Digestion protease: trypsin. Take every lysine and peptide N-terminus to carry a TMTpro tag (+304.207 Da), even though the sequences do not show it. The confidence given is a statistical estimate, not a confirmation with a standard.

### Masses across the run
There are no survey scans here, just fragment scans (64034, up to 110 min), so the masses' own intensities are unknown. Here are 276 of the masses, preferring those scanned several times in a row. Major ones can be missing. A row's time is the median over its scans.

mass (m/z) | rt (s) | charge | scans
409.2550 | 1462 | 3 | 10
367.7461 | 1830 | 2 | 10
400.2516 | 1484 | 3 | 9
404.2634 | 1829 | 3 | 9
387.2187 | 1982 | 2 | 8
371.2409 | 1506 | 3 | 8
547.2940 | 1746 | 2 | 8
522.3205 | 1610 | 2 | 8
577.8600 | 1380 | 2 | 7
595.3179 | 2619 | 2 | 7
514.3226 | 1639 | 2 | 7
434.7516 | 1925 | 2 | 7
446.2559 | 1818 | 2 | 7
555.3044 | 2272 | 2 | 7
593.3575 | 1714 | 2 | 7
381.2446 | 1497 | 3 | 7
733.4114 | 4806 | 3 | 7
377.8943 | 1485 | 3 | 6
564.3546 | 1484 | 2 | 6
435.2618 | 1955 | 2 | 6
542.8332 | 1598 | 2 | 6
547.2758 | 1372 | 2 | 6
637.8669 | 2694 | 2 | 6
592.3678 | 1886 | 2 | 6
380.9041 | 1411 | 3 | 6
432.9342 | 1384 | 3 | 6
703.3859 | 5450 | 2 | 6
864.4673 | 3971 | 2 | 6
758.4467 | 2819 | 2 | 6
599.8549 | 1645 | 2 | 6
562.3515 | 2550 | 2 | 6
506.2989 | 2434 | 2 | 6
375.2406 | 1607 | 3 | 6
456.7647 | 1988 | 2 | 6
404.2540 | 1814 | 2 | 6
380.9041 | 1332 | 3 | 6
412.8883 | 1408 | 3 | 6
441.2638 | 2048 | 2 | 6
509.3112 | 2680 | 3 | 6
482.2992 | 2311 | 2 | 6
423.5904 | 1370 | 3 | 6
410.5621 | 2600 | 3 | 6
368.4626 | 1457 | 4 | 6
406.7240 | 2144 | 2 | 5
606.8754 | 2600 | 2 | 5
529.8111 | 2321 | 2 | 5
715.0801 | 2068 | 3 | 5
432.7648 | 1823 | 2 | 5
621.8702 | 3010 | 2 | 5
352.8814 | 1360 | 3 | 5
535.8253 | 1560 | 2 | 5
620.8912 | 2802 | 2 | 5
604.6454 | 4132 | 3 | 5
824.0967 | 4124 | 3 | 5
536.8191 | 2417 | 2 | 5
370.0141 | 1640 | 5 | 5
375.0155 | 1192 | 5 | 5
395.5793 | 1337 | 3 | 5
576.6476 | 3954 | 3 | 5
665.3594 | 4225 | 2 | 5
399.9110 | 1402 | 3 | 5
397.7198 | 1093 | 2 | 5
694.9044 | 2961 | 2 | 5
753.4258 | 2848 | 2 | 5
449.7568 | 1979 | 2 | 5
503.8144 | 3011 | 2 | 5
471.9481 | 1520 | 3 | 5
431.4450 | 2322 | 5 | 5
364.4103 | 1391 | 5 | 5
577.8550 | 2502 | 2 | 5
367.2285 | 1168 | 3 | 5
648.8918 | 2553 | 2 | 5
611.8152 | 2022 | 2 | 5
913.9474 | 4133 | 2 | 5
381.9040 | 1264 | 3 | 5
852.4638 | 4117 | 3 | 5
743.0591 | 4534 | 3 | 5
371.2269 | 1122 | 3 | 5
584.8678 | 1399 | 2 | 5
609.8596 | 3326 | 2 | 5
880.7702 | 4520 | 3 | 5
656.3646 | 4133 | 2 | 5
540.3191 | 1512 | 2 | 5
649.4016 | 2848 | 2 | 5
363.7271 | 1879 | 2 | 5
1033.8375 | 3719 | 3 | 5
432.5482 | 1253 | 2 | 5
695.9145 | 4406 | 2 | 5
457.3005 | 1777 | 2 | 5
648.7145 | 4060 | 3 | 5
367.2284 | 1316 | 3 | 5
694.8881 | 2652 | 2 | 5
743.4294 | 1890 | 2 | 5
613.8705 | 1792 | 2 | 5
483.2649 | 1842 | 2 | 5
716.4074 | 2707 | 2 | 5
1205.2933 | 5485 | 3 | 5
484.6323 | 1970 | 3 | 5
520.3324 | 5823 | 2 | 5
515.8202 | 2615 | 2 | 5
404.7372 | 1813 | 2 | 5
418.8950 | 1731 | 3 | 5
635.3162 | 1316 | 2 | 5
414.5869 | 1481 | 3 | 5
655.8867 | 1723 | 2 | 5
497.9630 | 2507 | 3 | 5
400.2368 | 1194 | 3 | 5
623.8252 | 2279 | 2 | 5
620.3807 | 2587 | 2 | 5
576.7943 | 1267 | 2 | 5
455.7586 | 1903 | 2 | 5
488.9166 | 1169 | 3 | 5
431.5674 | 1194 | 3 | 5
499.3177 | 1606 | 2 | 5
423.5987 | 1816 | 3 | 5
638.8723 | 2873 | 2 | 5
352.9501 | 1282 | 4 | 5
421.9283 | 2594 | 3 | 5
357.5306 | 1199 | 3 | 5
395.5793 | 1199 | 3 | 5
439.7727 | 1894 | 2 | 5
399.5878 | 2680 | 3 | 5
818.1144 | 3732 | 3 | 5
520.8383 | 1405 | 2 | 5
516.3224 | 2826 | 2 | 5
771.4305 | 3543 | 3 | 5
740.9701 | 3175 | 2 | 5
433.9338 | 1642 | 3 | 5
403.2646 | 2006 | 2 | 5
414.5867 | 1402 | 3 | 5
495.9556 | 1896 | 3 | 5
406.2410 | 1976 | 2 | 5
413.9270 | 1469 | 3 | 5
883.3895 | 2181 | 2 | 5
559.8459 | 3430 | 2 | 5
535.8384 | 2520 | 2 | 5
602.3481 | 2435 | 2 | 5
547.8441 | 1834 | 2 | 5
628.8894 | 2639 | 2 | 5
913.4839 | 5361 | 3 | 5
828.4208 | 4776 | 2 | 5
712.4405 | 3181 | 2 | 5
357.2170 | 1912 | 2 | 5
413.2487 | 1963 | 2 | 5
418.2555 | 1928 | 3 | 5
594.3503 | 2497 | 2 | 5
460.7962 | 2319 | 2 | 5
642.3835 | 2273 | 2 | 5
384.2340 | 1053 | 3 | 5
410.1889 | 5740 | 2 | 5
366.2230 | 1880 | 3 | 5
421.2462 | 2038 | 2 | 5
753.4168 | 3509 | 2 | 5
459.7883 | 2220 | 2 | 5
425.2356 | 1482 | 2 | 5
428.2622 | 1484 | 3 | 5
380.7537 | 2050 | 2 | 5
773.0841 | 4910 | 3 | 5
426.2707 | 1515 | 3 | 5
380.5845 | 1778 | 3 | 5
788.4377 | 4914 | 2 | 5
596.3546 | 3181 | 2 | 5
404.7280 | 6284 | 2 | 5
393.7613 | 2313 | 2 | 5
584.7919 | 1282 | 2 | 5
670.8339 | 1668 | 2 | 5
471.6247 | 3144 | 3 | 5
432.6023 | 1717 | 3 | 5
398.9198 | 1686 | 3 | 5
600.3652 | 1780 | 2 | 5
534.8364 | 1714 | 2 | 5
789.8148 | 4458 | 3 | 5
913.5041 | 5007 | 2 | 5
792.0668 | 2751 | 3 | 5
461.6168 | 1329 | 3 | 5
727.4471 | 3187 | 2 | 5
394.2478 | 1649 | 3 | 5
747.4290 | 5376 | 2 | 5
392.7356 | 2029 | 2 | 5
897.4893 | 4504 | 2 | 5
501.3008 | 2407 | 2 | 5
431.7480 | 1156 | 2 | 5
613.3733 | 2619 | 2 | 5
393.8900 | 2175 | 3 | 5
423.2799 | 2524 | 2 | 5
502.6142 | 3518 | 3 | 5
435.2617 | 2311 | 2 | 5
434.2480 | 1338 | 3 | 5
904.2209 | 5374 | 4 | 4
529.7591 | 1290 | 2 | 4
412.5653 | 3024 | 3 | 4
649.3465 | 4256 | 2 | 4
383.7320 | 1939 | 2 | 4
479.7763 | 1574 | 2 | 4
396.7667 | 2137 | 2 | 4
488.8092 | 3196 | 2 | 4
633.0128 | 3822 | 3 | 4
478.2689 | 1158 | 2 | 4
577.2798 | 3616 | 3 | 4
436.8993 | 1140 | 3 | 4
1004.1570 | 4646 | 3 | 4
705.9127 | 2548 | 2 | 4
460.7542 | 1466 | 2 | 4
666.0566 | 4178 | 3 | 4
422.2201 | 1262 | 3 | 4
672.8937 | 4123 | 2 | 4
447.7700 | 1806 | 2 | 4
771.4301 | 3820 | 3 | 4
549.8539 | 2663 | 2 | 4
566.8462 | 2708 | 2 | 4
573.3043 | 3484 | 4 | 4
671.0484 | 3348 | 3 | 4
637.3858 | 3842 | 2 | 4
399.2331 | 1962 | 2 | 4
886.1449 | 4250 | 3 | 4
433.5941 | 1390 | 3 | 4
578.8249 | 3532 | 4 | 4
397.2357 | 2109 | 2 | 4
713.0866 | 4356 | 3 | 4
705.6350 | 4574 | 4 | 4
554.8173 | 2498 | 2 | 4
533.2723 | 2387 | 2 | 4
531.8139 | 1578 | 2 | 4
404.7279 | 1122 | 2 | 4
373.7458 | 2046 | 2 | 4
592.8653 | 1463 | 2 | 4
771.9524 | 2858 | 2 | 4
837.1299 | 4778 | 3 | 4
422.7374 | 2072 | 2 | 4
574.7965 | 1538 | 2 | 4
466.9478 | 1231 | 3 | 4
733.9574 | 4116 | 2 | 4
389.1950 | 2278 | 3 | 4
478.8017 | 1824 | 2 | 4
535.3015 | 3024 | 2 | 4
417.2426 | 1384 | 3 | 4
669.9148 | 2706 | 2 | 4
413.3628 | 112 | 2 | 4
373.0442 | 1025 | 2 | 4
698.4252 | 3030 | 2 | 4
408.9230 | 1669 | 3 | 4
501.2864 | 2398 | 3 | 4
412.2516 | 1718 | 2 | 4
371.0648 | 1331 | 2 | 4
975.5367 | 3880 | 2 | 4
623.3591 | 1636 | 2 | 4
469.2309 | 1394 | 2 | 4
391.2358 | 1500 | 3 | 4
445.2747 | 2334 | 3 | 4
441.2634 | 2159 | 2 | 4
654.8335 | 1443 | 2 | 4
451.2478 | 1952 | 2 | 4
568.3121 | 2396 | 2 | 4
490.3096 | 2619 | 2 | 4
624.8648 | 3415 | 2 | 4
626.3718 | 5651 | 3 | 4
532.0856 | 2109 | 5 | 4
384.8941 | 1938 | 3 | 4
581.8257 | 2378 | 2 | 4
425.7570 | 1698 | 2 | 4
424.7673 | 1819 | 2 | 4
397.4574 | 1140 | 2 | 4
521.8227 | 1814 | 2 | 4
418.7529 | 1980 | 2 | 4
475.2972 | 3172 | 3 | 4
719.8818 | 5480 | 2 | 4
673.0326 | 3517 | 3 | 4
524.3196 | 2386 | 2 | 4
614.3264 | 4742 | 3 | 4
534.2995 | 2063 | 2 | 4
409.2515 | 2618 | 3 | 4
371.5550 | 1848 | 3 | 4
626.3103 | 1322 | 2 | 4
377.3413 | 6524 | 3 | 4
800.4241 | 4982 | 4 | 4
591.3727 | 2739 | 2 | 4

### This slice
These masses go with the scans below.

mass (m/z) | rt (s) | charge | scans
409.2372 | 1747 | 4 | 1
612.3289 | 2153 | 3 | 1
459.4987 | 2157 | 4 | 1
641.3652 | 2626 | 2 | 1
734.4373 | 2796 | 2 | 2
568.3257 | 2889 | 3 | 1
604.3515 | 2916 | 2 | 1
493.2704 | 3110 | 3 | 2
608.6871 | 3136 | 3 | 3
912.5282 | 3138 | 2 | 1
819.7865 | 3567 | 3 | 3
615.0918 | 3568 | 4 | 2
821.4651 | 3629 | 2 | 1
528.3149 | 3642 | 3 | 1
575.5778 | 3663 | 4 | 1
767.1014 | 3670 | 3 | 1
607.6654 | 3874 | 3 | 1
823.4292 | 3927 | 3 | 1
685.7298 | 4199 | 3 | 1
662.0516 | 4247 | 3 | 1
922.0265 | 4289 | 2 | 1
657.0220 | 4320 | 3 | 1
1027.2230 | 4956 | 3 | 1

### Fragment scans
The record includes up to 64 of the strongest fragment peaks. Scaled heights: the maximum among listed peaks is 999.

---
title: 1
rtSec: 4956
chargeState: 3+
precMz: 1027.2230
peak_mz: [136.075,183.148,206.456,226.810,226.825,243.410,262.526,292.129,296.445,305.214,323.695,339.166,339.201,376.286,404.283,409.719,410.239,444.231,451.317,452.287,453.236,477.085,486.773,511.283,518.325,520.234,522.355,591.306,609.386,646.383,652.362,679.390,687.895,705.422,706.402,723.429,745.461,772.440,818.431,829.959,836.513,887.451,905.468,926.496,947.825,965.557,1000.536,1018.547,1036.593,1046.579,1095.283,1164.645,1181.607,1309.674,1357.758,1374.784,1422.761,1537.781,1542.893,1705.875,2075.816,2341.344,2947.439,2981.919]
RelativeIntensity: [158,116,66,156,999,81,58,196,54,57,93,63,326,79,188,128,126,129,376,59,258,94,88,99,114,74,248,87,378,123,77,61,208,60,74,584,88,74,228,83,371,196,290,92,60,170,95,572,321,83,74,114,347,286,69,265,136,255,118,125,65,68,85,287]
Identified fragments: 451.317 = y1; 522.355 = y2; 609.386 = y3; 723.429 = y4; 836.513 = y5; 965.557 = y6; 1036.593 = y7; 1164.645 = y8; 1374.784 = y10; 687.895 = y10++; 1542.893 = y12; 404.283 = b1; 518.325 = b2; 646.383 = b3; 818.431 = b5; 905.468 = b6; 1018.547 = b7; 1181.607 = b8; 1309.674 = b9; 1422.761 = b10; 1537.781 = b11; 1705.875 = b13; 705.422 = y4-H2O; 706.402 = y4-NH3; 1357.758 = y10-NH3; 679.390 = y10-NH3++; 887.451 = b6-H2O; 1000.536 = b7-H2O; 376.286 = a1; 292.129 = int(YQ); 339.201 = int(PLQ); 410.239 = int(APLQ); 652.362 = int(PLQAEL); 136.075 = imm. Y; 305.214 = intact tag
Interpretation: VNQGDSLYQIDPAPLQAELNSAK
Confidence: 99%
Close rivals: nothing close

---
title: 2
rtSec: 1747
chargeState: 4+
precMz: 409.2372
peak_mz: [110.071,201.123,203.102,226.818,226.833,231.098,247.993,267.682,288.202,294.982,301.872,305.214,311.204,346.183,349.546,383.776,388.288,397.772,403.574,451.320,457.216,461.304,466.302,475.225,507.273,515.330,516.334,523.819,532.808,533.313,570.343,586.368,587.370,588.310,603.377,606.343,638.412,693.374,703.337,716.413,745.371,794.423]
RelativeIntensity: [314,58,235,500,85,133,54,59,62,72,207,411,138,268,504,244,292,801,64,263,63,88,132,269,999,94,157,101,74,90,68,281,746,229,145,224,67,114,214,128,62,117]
Identified fragments: 346.183 = y3; 475.225 = y4; 588.310 = y5; 703.337 = y6; 397.772 = b2++; 466.302 = b3++; 311.204 = b3+++; 523.819 = b4++; 349.546 = b4+++; 457.216 = y4-H2O; 110.071 = imm. H; 305.214 = intact tag
Interpretation: GKHDIEGNR
Confidence: 98%
Close rivals: nothing close

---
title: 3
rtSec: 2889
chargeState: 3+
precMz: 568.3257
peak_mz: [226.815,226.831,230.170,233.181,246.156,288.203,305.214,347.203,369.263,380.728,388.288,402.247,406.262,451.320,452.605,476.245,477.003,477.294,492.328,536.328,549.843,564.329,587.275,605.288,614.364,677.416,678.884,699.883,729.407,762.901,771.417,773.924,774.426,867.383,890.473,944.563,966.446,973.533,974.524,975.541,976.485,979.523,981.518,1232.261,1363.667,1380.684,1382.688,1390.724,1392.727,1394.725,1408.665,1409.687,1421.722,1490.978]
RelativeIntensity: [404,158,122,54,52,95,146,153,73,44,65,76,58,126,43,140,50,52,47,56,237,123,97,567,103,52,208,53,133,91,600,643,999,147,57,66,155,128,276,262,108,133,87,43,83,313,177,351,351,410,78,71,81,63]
Identified fragments: 246.156 = y2; 347.203 = y3; 476.245 = y4; 605.288 = y5; 867.383 = y7; 966.446 = y8; 369.263 = b1++; 492.328 = b3++; 549.843 = b4++; 614.364 = b5++; 678.884 = b6++; 729.407 = b7++; 587.275 = y5-H2O; 305.214 = intact tag
Interpretation: KVFDEETAR
Confidence: 99%
Close rivals: nothing close

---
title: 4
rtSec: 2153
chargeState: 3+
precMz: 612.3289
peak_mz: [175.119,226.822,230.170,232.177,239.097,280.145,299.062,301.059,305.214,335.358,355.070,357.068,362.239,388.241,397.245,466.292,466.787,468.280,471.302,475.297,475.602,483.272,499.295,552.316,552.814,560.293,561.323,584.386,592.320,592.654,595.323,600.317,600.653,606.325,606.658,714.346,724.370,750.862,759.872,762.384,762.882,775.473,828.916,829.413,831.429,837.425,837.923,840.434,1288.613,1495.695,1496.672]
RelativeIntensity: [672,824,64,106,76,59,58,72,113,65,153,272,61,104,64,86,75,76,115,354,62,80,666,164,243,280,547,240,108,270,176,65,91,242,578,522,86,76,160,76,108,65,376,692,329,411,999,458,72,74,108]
Identified fragments: 175.119 = y1; 388.241 = y3; 475.297 = y5++; 561.323 = y7++; 468.280 = b1; 714.346 = b3; 724.370 = b7++; 466.292 = y5-H2O++; 466.787 = y5-NH3++; 552.316 = y7-H2O++; 552.814 = y7-NH3++; 606.325 = parent-H2O+++; 606.658 = parent-NH3+++; 775.473 = int(KEGR); 305.214 = intact tag
Interpretation: YMDGDKEGRR
Confidence: 95%
Close rivals: nothing close

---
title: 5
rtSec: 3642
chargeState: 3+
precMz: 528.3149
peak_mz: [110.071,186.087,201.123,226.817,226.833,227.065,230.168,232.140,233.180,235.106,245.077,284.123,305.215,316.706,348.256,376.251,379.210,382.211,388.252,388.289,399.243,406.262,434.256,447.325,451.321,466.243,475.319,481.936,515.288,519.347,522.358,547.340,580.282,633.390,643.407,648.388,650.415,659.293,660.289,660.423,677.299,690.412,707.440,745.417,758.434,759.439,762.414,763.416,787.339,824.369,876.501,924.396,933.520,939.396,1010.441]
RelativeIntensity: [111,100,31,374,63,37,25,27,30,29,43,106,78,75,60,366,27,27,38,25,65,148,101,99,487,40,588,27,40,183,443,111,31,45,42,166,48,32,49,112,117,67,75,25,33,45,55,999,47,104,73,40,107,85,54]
Identified fragments: 451.321 = y1; 522.358 = y2; 650.415 = y3; 707.440 = y4; 406.262 = b1; 519.347 = b2; 648.388 = b3; 763.416 = b4; 876.501 = b5; 933.520 = b6; 633.390 = y3-NH3; 690.412 = y4-NH3; 186.087 = int(GQ); 227.065 = int(ED-H2O); 245.077 = int(ED); 305.215 = intact tag
Interpretation: TLEDLGQAK
Confidence: 99%
Close rivals: nothing close

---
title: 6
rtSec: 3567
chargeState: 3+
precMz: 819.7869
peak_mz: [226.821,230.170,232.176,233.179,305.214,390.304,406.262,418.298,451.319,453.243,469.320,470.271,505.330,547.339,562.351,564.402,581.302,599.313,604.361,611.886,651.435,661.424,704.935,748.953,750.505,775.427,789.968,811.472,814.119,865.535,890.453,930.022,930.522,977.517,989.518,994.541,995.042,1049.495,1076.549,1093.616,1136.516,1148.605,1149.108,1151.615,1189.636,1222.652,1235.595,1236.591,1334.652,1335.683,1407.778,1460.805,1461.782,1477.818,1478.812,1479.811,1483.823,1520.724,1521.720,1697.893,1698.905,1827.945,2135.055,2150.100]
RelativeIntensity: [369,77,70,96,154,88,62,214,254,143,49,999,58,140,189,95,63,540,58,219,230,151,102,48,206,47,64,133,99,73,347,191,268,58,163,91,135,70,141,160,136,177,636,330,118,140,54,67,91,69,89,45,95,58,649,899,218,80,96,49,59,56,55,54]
Identified fragments: 470.271 = y4; 599.313 = y5; 1049.495 = y9; 1136.516 = y10; 1235.595 = y11; 1334.652 = y12; 1520.724 = y14; 406.262 = b1; 505.330 = b2; 469.320 = b3++; 562.351 = b5++; 611.886 = b6++; 661.424 = b7++; 704.935 = b8++; 930.022 = b12++; 994.541 = b13++; 453.243 = y4-NH3; 581.302 = y5-H2O; 789.968 = b10-H2O++; 814.119 = parent-NH3+++; 305.214 = intact tag; 930.522 = b12++ 13C; 995.042 = b13++ 13C; 1236.591 = y11 13C; 1521.720 = y14 13C
Interpretation: TVKGEVVSSTFDEPPTR
Confidence: 99%
Close rivals: nothing close

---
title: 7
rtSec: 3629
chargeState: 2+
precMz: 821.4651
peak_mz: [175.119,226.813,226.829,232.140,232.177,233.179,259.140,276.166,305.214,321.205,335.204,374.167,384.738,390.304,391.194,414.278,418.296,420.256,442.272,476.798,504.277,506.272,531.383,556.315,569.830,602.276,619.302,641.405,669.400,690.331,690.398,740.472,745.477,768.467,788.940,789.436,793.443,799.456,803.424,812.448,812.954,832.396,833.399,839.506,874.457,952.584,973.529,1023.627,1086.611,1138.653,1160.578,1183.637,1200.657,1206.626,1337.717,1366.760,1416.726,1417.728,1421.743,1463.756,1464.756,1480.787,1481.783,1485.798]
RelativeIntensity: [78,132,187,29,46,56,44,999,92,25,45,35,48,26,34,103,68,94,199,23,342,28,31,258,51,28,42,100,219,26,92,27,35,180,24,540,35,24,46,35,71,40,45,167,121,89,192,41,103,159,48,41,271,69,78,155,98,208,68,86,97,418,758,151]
Identified fragments: 175.119 = y1; 276.166 = y2; 391.194 = y3; 504.277 = y4; 619.302 = y5; 803.424 = y7; 874.457 = y8; 973.529 = y9; 1086.611 = y10; 1200.657 = y11; 442.272 = b1; 556.315 = b2; 669.400 = b3; 768.467 = b4; 839.506 = b5; 952.584 = b6; 476.798 = b6++; 1023.627 = b7; 1138.653 = b8; 569.830 = b8++; 1366.760 = b10; 259.140 = y2-NH3; 374.167 = y3-NH3; 602.276 = y5-NH3; 1183.637 = y11-NH3; 414.278 = a1; 641.405 = a3; 740.472 = a4; 812.954 = parent-NH3++; 305.214 = intact tag
Interpretation: HNIVAIADIDTR
Confidence: 99%
Close rivals: nothing close

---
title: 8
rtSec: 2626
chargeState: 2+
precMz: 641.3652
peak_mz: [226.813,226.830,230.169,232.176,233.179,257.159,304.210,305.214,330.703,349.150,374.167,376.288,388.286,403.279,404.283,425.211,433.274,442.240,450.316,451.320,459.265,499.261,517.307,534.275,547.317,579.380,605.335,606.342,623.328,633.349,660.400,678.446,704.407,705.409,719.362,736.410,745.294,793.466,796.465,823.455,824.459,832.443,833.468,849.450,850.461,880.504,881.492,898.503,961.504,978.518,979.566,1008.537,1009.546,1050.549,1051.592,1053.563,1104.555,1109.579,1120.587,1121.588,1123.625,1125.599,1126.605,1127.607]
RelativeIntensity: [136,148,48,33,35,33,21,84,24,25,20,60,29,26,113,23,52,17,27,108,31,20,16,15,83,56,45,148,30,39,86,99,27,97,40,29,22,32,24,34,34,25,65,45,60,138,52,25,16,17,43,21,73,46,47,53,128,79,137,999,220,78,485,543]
Identified fragments: 459.265 = y4; 849.450 = y7; 433.274 = b1; 547.317 = b2; 660.400 = b3; 823.455 = b4; 1008.537 = b6; 257.159 = y2-NH3; 442.240 = y4-NH3; 832.443 = y7-NH3; 305.214 = intact tag; 824.459 = b4 13C
Interpretation: QNLYGQVR
Confidence: 90%
Close rivals: nothing close

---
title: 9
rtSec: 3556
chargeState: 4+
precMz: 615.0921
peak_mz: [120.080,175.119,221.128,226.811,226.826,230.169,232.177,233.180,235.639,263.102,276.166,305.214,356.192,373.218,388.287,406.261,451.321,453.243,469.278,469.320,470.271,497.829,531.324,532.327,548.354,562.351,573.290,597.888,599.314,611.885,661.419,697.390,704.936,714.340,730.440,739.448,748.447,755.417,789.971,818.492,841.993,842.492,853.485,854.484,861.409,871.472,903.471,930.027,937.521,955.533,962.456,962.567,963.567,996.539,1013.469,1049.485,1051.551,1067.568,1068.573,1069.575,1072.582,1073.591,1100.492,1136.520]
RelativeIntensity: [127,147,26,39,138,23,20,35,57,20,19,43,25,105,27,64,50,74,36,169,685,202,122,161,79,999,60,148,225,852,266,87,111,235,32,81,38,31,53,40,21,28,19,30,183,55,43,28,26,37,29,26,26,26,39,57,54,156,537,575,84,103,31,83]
Same neutral mass as scan 6, at another charge and at about the same time. Shared peaks include that scan's b6++, b7++, b8++, b12++, y4, y5, y9 and y10.
Identified fragments: 175.119 = y1; 276.166 = y2; 373.218 = y3; 470.271 = y4; 235.639 = y4++; 599.314 = y5; 714.340 = y6; 861.409 = y7; 962.456 = y8; 1049.485 = y9; 1136.520 = y10; 406.261 = b1; 469.320 = b3++; 497.829 = b4++; 562.351 = b5++; 611.885 = b6++; 661.419 = b7++; 704.936 = b8++; 748.447 = b9++; 930.027 = b12++; 356.192 = y3-NH3; 453.243 = y4-NH3; 739.448 = b9-H2O++; 789.971 = b10-H2O++; 263.102 = int(FD); 120.080 = imm. F; 305.214 = intact tag
Interpretation: TVKGEVVSSTFDEPPTR
Confidence: 99%
Close rivals: nothing close

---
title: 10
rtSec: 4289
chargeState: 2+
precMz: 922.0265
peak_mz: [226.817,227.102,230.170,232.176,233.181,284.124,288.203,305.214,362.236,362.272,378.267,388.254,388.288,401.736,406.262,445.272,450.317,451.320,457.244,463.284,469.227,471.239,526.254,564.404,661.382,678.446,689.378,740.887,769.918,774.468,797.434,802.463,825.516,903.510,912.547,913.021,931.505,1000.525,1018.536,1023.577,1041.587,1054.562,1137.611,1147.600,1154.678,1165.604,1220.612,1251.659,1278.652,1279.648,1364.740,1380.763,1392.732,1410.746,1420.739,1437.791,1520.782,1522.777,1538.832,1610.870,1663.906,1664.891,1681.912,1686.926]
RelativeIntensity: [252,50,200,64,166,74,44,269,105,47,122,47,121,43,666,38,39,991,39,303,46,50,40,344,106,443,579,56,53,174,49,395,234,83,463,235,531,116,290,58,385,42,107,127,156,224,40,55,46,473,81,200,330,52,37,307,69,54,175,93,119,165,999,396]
Identified fragments: 451.320 = y1; 564.404 = y2; 678.446 = y3; 825.516 = y4; 912.547 = y5; 1041.587 = y6; 1154.678 = y7; 1380.763 = y9; 1437.791 = y10; 406.262 = b1; 463.284 = b2; 689.378 = b4; 802.463 = b5; 931.505 = b6; 1018.536 = b7; 1165.604 = b8; 1279.648 = b9; 1392.732 = b10; 1023.577 = y6-H2O; 445.272 = b2-H2O; 1000.525 = b7-H2O; 1147.600 = b8-H2O; 378.267 = a1; 661.382 = a4; 774.468 = a5; 903.510 = a6; 1137.611 = a8; 1251.659 = a9; 1364.740 = a10; 913.021 = parent-H2O++; 227.102 = int(PE); 284.124 = int(GPE); 469.227 = int(PEIE); 305.214 = intact tag
Interpretation: TGPEIESFNIK
Confidence: 99%
Close rivals: nothing close

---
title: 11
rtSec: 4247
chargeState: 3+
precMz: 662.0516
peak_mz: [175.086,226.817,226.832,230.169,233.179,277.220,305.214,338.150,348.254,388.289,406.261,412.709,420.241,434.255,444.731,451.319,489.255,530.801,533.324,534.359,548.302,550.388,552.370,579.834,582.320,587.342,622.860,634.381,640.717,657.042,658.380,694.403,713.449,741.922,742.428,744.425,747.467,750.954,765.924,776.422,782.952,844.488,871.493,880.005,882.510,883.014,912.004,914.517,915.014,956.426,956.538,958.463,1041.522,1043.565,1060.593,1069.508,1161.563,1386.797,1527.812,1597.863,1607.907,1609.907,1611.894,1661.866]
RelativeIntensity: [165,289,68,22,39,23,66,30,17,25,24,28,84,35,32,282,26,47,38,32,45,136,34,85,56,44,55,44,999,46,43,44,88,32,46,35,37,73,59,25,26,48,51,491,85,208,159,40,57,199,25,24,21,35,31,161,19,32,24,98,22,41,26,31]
Identified fragments: 451.319 = y1; 782.952 = y11++; 420.241 = b1; 533.324 = b2; 1060.593 = b6; 530.801 = b6++; 587.342 = b7++; 622.860 = b8++; 658.380 = b9++; 1386.797 = b10; 534.359 = y2-CH4SO; 747.467 = y5-CH4SO; 750.954 = y11-CH4SO++; 914.517 = b5-NH3; 1043.565 = b6-NH3; 640.717 = parent-CH4SO+++; 305.214 = intact tag
Interpretation: DIIREELAAAM[+15.9949]K
Confidence: 90%
Close rivals: nothing close

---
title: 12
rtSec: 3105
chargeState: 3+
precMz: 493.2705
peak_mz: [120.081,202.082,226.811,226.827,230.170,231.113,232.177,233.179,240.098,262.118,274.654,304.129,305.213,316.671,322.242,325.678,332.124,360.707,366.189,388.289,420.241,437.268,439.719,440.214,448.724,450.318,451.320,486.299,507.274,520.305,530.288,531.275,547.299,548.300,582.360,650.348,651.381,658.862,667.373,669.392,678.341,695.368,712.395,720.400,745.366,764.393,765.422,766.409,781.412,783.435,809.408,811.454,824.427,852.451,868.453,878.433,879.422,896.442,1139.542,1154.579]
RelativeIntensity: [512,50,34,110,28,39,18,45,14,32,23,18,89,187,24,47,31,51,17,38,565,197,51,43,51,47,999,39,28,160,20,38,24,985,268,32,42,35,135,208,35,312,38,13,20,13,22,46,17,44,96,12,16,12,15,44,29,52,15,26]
Identified fragments: 451.320 = y1; 582.360 = y2; 669.392 = y3; 783.435 = y4; 420.241 = b1; 548.300 = b2; 695.368 = b3; 809.408 = b4; 896.442 = b5; 651.381 = y3-H2O; 765.422 = y4-H2O; 766.409 = y4-NH3; 530.288 = b2-H2O; 531.275 = b2-NH3; 678.341 = b3-NH3; 878.433 = b5-H2O; 879.422 = b5-NH3; 520.305 = a2; 667.373 = a3; 781.412 = a4; 868.453 = a5; 202.082 = int(NS); 262.118 = int(FN); 120.081 = imm. F; 305.213 = intact tag
Interpretation: DQFNSMK
Confidence: 99%
Close rivals: nothing close

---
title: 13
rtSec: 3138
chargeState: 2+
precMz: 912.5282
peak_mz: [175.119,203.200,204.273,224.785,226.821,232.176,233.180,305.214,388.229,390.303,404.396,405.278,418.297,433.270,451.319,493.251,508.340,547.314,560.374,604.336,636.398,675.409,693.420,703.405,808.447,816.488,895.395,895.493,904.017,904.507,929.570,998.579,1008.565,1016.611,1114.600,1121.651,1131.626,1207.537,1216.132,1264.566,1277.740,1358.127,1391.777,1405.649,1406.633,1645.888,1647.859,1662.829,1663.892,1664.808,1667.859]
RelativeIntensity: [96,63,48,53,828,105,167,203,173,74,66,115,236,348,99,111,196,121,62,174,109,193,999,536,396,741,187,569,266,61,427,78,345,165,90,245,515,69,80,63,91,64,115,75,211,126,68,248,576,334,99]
Identified fragments: 451.319 = y1; 508.340 = y2; 636.398 = y3; 693.420 = y4; 808.447 = y5; 1008.565 = y7; 1121.651 = y8; 1277.740 = y10; 1391.777 = y11; 433.270 = b1; 547.314 = b2; 604.336 = b3; 703.405 = b4; 816.488 = b5; 929.570 = b6; 1016.611 = b7; 1131.626 = b8; 675.409 = y4-H2O; 1114.600 = b8-NH3; 405.278 = a1; 904.017 = parent-NH3++; 305.214 = intact tag
Interpretation: QNGVLISN[+0.9840]GQGK
Confidence: 99%
Close rivals: nothing close

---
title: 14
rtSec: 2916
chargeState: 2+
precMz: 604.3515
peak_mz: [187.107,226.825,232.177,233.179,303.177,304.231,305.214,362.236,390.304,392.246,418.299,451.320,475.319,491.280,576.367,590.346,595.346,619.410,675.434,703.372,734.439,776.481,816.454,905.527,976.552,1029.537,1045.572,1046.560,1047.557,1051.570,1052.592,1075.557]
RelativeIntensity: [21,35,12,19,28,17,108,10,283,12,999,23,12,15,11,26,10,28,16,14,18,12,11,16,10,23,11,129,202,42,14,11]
Identified fragments: 303.177 = y3; 703.372 = y7; 816.454 = y8; 392.246 = b1; 675.434 = b4; 776.481 = b5; 905.527 = b6; 976.552 = b7; 595.346 = parent-H2O++; 305.214 = intact tag
Interpretation: SIGLTEAGR
Confidence: 90%
Close rivals: nothing close

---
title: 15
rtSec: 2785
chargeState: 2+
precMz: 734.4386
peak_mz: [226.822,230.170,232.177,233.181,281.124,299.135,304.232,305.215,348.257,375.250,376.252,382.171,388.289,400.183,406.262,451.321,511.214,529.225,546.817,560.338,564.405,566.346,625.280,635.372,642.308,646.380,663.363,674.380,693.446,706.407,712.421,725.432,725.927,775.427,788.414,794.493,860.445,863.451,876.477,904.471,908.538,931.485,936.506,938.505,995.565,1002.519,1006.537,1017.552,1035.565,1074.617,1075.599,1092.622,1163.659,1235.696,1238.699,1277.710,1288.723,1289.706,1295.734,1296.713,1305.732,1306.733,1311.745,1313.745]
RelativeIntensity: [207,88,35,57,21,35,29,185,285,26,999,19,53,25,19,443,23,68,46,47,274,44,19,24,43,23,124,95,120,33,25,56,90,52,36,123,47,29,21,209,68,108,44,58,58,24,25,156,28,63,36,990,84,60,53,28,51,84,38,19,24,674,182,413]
Identified fragments: 451.321 = y1; 564.405 = y2; 693.446 = y3; 794.493 = y4; 908.538 = y5; 995.565 = y6; 1092.622 = y7; 546.817 = y7++; 376.252 = b1; 560.338 = b3; 674.380 = b4; 775.427 = b5; 904.471 = b6; 1017.552 = b7; 1074.617 = y7-H2O; 1075.599 = y7-NH3; 348.257 = a1; 876.477 = a6; 725.432 = parent-H2O++; 725.927 = parent-NH3++; 281.124 = int(PSN-H2O); 299.135 = int(PSN); 400.183 = int(PSNT); 529.225 = int(PSNTE); 642.308 = int(PSNTEL); 305.215 = intact tag
Interpretation: APSNTELK
Confidence: 99%
Close rivals: nothing close

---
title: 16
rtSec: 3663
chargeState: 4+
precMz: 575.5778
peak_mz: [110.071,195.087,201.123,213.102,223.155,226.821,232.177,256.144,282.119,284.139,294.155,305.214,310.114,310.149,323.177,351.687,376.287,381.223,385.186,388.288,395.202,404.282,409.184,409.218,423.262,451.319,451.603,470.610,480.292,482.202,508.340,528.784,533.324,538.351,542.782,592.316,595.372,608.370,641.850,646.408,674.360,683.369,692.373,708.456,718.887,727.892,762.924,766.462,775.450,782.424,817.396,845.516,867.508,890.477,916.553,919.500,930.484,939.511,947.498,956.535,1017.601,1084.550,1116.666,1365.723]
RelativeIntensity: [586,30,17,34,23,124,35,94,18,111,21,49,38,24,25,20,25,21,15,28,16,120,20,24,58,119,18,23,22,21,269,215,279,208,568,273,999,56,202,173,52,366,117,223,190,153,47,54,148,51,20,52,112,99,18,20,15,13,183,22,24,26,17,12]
Identified fragments: 451.319 = y1; 508.340 = y2; 595.372 = y3; 708.456 = y4; 845.516 = y5; 423.262 = y5++; 916.553 = y6; 1017.601 = y7; 1116.666 = y8; 608.370 = y9++; 451.603 = y10+++; 470.610 = y11+++; 762.924 = y12++; 404.282 = b1; 533.324 = b2; 646.408 = b3; 775.450 = b4; 890.477 = b5; 947.498 = b6; 1084.550 = b7; 542.782 = b7++; 592.316 = b8++; 641.850 = b9++; 692.373 = b10++; 727.892 = b11++; 939.511 = y15-H2O++; 1365.723 = b10-H2O; 683.369 = b10-H2O++; 718.887 = b11-H2O++; 376.287 = a1; 919.500 = a6; 195.087 = int(GH); 201.123 = int(VT); 294.155 = int(GHV); 310.114 = int(N[+0.9840]GH); 310.149 = int(TAH); 395.202 = int(HISG); 409.184 = int(N[+0.9840]GHV); 409.218 = int(VTAH); 110.071 = imm. H; 305.214 = intact tag
Interpretation: VELEN[+0.9840]GHVVTAHISGK
Confidence: 99%
Close rivals: nothing close

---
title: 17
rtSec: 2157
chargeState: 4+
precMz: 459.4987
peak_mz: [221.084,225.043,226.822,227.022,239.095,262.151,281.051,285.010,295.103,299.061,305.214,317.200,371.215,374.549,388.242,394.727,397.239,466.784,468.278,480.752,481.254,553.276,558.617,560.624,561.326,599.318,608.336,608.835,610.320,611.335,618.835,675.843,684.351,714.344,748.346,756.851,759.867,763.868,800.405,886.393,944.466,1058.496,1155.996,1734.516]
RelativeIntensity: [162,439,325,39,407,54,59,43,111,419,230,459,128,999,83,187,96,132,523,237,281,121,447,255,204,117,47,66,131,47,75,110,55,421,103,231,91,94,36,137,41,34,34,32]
The same neutral mass as scan 4, in a different charge state and at about the same time. The peaks in common include that scan's b1, b3, y3 and y7++.
Identified fragments: 388.242 = y3; 317.200 = y5+++; 561.326 = y7++; 374.549 = y7+++; 618.835 = y8++; 684.351 = y9++; 468.278 = b1; 599.318 = b2; 714.344 = b3; 886.393 = b5; 371.215 = y3-NH3; 466.784 = y5-NH3++; 610.320 = y8-NH3++; 675.843 = y9-NH3++; 305.214 = intact tag
Interpretation: YMDGDKEGRR
Confidence: 98%
Close rivals: nothing close

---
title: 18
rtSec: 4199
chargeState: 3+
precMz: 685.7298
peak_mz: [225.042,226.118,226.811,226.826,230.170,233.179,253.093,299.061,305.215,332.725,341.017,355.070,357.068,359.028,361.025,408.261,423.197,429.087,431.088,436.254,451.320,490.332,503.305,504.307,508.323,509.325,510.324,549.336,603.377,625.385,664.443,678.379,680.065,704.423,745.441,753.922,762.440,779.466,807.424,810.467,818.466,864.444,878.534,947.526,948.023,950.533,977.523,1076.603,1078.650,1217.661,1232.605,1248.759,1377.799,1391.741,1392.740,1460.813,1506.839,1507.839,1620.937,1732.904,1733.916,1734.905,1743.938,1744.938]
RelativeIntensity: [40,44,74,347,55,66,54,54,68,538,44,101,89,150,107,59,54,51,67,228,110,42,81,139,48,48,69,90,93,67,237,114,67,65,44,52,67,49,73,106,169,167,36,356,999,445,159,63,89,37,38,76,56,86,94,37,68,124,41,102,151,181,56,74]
Identified fragments: 664.443 = y3; 332.725 = y3++; 779.466 = y4; 878.534 = y5; 1078.650 = y7; 1248.759 = y9; 1377.799 = y10; 1506.839 = y11; 753.922 = y11++; 810.467 = y12++; 436.254 = b1; 549.336 = b2; 678.379 = b3; 807.424 = b4; 864.444 = b5; 977.523 = b6; 1076.603 = b7; 1391.741 = b10; 762.440 = y4-NH3; 408.261 = a1; 704.423 = int(VN[+0.9840]GK); 305.215 = intact tag; 1392.740 = b10 13C; 1507.839 = y11 13C
Interpretation: MIEEGLVTVN[+0.9840]GKR
Confidence: 99%
Close rivals: nothing close

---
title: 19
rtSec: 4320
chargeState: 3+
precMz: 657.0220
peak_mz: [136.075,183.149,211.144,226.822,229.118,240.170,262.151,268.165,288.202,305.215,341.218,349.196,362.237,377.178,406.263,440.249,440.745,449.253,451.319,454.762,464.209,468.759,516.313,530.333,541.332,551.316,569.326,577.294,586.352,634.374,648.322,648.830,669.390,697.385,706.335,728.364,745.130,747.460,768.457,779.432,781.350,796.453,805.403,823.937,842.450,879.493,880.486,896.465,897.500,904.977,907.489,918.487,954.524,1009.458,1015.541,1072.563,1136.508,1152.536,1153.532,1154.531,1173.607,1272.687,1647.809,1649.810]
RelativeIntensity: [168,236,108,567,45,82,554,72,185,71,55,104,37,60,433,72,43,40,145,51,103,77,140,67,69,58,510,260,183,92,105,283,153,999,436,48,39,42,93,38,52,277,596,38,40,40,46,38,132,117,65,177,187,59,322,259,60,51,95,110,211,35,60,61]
Identified fragments: 262.151 = y2; 377.178 = y3; 464.209 = y4; 577.294 = y5; 706.335 = y6; 805.403 = y7; 918.487 = y8; 1015.541 = y9; 1072.563 = y10; 1173.607 = y11; 1272.687 = y12; 406.263 = b1; 569.326 = b2; 697.385 = b3; 796.453 = b4; 897.500 = b5; 954.524 = b6; 551.316 = b2-H2O; 779.432 = b4-NH3; 879.493 = b5-H2O; 541.332 = a2; 669.390 = a3; 768.457 = a4; 183.149 = int(PI-CO); 211.144 = int(PI); 229.118 = int(VE); 268.165 = int(GPI); 136.075 = imm. Y; 305.215 = intact tag
Interpretation: TYQVTGPIVELSDSR
Confidence: 99%
Close rivals: nothing close

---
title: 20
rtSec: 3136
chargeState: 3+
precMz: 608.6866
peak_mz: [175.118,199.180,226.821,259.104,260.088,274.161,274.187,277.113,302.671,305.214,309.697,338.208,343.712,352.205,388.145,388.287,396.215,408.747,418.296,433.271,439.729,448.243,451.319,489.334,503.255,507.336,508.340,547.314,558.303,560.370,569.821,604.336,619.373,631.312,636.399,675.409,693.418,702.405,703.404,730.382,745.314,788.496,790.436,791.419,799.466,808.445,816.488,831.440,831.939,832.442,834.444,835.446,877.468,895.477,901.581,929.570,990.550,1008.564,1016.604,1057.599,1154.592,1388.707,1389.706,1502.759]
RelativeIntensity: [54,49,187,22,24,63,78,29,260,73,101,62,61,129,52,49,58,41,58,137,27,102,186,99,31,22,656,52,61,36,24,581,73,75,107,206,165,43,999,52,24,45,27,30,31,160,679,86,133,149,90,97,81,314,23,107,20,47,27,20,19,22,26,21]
Same neutral mass as scan 13, in a different charge state and at about the same time. Shared peaks include scan 13's b6, b7, y1, y2, y3, y4, y5 and y7.
Identified fragments: 451.319 = y1; 508.340 = y2; 636.399 = y3; 693.418 = y4; 808.445 = y5; 895.477 = y6; 448.243 = y6++; 1008.564 = y7; 433.271 = b1; 547.314 = b2; 604.336 = b3; 703.404 = b4; 816.488 = b5; 929.570 = b6; 1016.604 = b7; 619.373 = y3-NH3; 675.409 = y4-H2O; 791.419 = y5-NH3; 396.215 = y5-NH3++; 877.468 = y6-H2O; 439.729 = y6-NH3++; 990.550 = y7-H2O; 799.466 = b5-NH3; 788.496 = a5; 901.581 = a6; 260.088 = int(SN[+0.9840]G); 388.145 = int(SN[+0.9840]GQ); 305.214 = intact tag
Interpretation: QNGVLISN[+0.9840]GQGK
Confidence: 99%
Close rivals: nothing close

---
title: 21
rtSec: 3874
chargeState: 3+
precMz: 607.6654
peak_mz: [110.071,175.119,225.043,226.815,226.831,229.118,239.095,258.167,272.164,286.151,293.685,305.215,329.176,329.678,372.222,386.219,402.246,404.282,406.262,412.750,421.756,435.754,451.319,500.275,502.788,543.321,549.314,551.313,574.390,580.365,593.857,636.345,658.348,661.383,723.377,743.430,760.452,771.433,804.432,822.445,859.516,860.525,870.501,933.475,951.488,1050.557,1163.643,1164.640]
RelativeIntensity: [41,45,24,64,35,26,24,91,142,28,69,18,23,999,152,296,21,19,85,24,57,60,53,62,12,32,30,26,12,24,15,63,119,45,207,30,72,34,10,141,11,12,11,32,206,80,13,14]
Identified fragments: 175.119 = y1; 402.246 = y3; 549.314 = y4; 636.345 = y5; 723.377 = y6; 822.445 = y7; 951.488 = y8; 1050.557 = y9; 1163.643 = y10; 406.262 = b1; 543.321 = b2; 272.164 = b2++; 658.348 = b3; 329.678 = b3++; 771.433 = b4; 386.219 = b4++; 870.501 = b5; 435.754 = b5++; 500.275 = b6++; 286.151 = y2-NH3; 804.432 = y7-H2O; 933.475 = y8-H2O; 229.118 = int(DL); 110.071 = imm. H; 305.215 = intact tag; 1164.640 = y10 13C
Interpretation: THDLVEVSSFVQR
Confidence: 99%
Close rivals: nothing close

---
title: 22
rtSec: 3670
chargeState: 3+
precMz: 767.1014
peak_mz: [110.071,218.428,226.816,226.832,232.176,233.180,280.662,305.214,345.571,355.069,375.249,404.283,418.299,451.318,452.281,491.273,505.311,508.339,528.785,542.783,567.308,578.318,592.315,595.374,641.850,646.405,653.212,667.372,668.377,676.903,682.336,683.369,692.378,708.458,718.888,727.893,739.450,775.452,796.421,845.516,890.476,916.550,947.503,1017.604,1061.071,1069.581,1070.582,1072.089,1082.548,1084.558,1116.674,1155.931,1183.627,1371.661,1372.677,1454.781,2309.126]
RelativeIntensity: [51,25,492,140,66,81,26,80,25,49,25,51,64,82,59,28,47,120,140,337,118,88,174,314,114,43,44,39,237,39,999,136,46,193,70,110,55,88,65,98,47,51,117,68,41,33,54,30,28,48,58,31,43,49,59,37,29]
Same neutral mass as scan 16, at another charge and at about the same time. Shared peaks include scan 16's y1, y2, y3, y4, y5, y6, y7 and y8.
Identified fragments: 451.318 = y1; 508.339 = y2; 595.374 = y3; 708.458 = y4; 845.516 = y5; 916.550 = y6; 1017.604 = y7; 1116.674 = y8; 676.903 = y10++; 404.283 = b1; 646.405 = b3; 775.452 = b4; 890.476 = b5; 947.503 = b6; 1084.558 = b7; 542.783 = b7++; 1183.627 = b8; 592.315 = b8++; 641.850 = b9++; 692.378 = b10++; 1454.781 = b11; 727.893 = b11++; 796.421 = b12++; 683.369 = b10-H2O++; 718.888 = b11-H2O++; 110.071 = imm. H; 305.214 = intact tag
Interpretation: VELEN[+0.9840]GHVVTAHISGK
Confidence: 99%
Close rivals: nothing close

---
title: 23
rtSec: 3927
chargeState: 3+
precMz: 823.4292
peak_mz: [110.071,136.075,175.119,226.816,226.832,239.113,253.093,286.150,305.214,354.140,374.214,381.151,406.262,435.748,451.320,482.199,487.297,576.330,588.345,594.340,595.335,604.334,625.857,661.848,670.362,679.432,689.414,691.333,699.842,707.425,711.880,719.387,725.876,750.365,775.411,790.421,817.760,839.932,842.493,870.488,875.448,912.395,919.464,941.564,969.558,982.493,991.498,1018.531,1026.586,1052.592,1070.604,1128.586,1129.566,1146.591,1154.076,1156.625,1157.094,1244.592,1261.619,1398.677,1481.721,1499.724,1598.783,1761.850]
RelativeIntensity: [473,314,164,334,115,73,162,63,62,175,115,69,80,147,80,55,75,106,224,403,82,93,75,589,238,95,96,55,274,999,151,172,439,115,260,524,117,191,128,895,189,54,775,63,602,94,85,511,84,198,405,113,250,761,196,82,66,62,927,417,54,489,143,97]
Identified fragments: 175.119 = y1; 374.214 = y3; 487.297 = y4; 588.345 = y5; 719.387 = y6; 790.421 = y7; 919.464 = y8; 1018.531 = y9; 1146.591 = y10; 1261.619 = y11; 1398.677 = y12; 699.842 = y12++; 1499.724 = y13; 750.365 = y13++; 1598.783 = y14; 1761.850 = y15; 406.262 = b1; 594.340 = b3; 707.425 = b4; 870.488 = b5; 969.558 = b6; 1070.604 = b7; 604.334 = b8++; 661.848 = b9++; 725.876 = b10++; 775.411 = b11++; 839.932 = b12++; 875.448 = b13++; 991.498 = b15++; 286.150 = y2-NH3; 1128.586 = y10-H2O; 1129.566 = y10-NH3; 1244.592 = y11-NH3; 691.333 = y12-NH3++; 1481.721 = y13-H2O; 576.330 = b3-H2O; 689.414 = b4-H2O; 1052.592 = b7-H2O; 982.493 = b15-H2O++; 679.432 = a4; 842.493 = a5; 941.564 = a6; 817.760 = parent-NH3+++; 239.113 = int(TH); 253.093 = int(HD); 354.140 = int(THD); 381.151 = int(HDQ); 482.199 = int(THDQ); 110.071 = imm. H; 136.075 = imm. Y; 305.214 = intact tag
Interpretation: TTSLYVTHDQVEAMTLAQR
Confidence: 99%
Close rivals: nothing close

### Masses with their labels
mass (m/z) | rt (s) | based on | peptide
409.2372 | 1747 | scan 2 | GKHDIEGNR
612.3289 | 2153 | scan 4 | YMDGDKEGRR
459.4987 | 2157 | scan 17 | YMDGDKEGRR
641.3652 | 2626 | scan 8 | QNLYGQVR
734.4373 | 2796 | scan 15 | APSNTELK
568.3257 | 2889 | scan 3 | KVFDEETAR
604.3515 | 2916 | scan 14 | SIGLTEAGR
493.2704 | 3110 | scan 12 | DQFNSMK
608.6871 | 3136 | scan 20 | QNGVLISN[+0.9840]GQGK
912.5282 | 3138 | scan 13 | QNGVLISN[+0.9840]GQGK
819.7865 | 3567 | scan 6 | TVKGEVVSSTFDEPPTR
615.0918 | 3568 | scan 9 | TVKGEVVSSTFDEPPTR
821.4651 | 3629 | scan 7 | HNIVAIADIDTR
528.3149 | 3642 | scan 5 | TLEDLGQAK
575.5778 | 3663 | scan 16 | VELEN[+0.9840]GHVVTAHISGK
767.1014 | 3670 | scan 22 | VELEN[+0.9840]GHVVTAHISGK
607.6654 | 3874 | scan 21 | THDLVEVSSFVQR
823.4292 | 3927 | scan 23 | TTSLYVTHDQVEAMTLAQR
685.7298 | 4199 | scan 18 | MIEEGLVTVN[+0.9840]GKR
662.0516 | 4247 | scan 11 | DIIREELAAAM[+15.9949]K
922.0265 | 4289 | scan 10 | TGPEIESFNIK
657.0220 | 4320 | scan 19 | TYQVTGPIVELSDSR
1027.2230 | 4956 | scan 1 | VNQGDSLYQIDPAPLQAELNSAK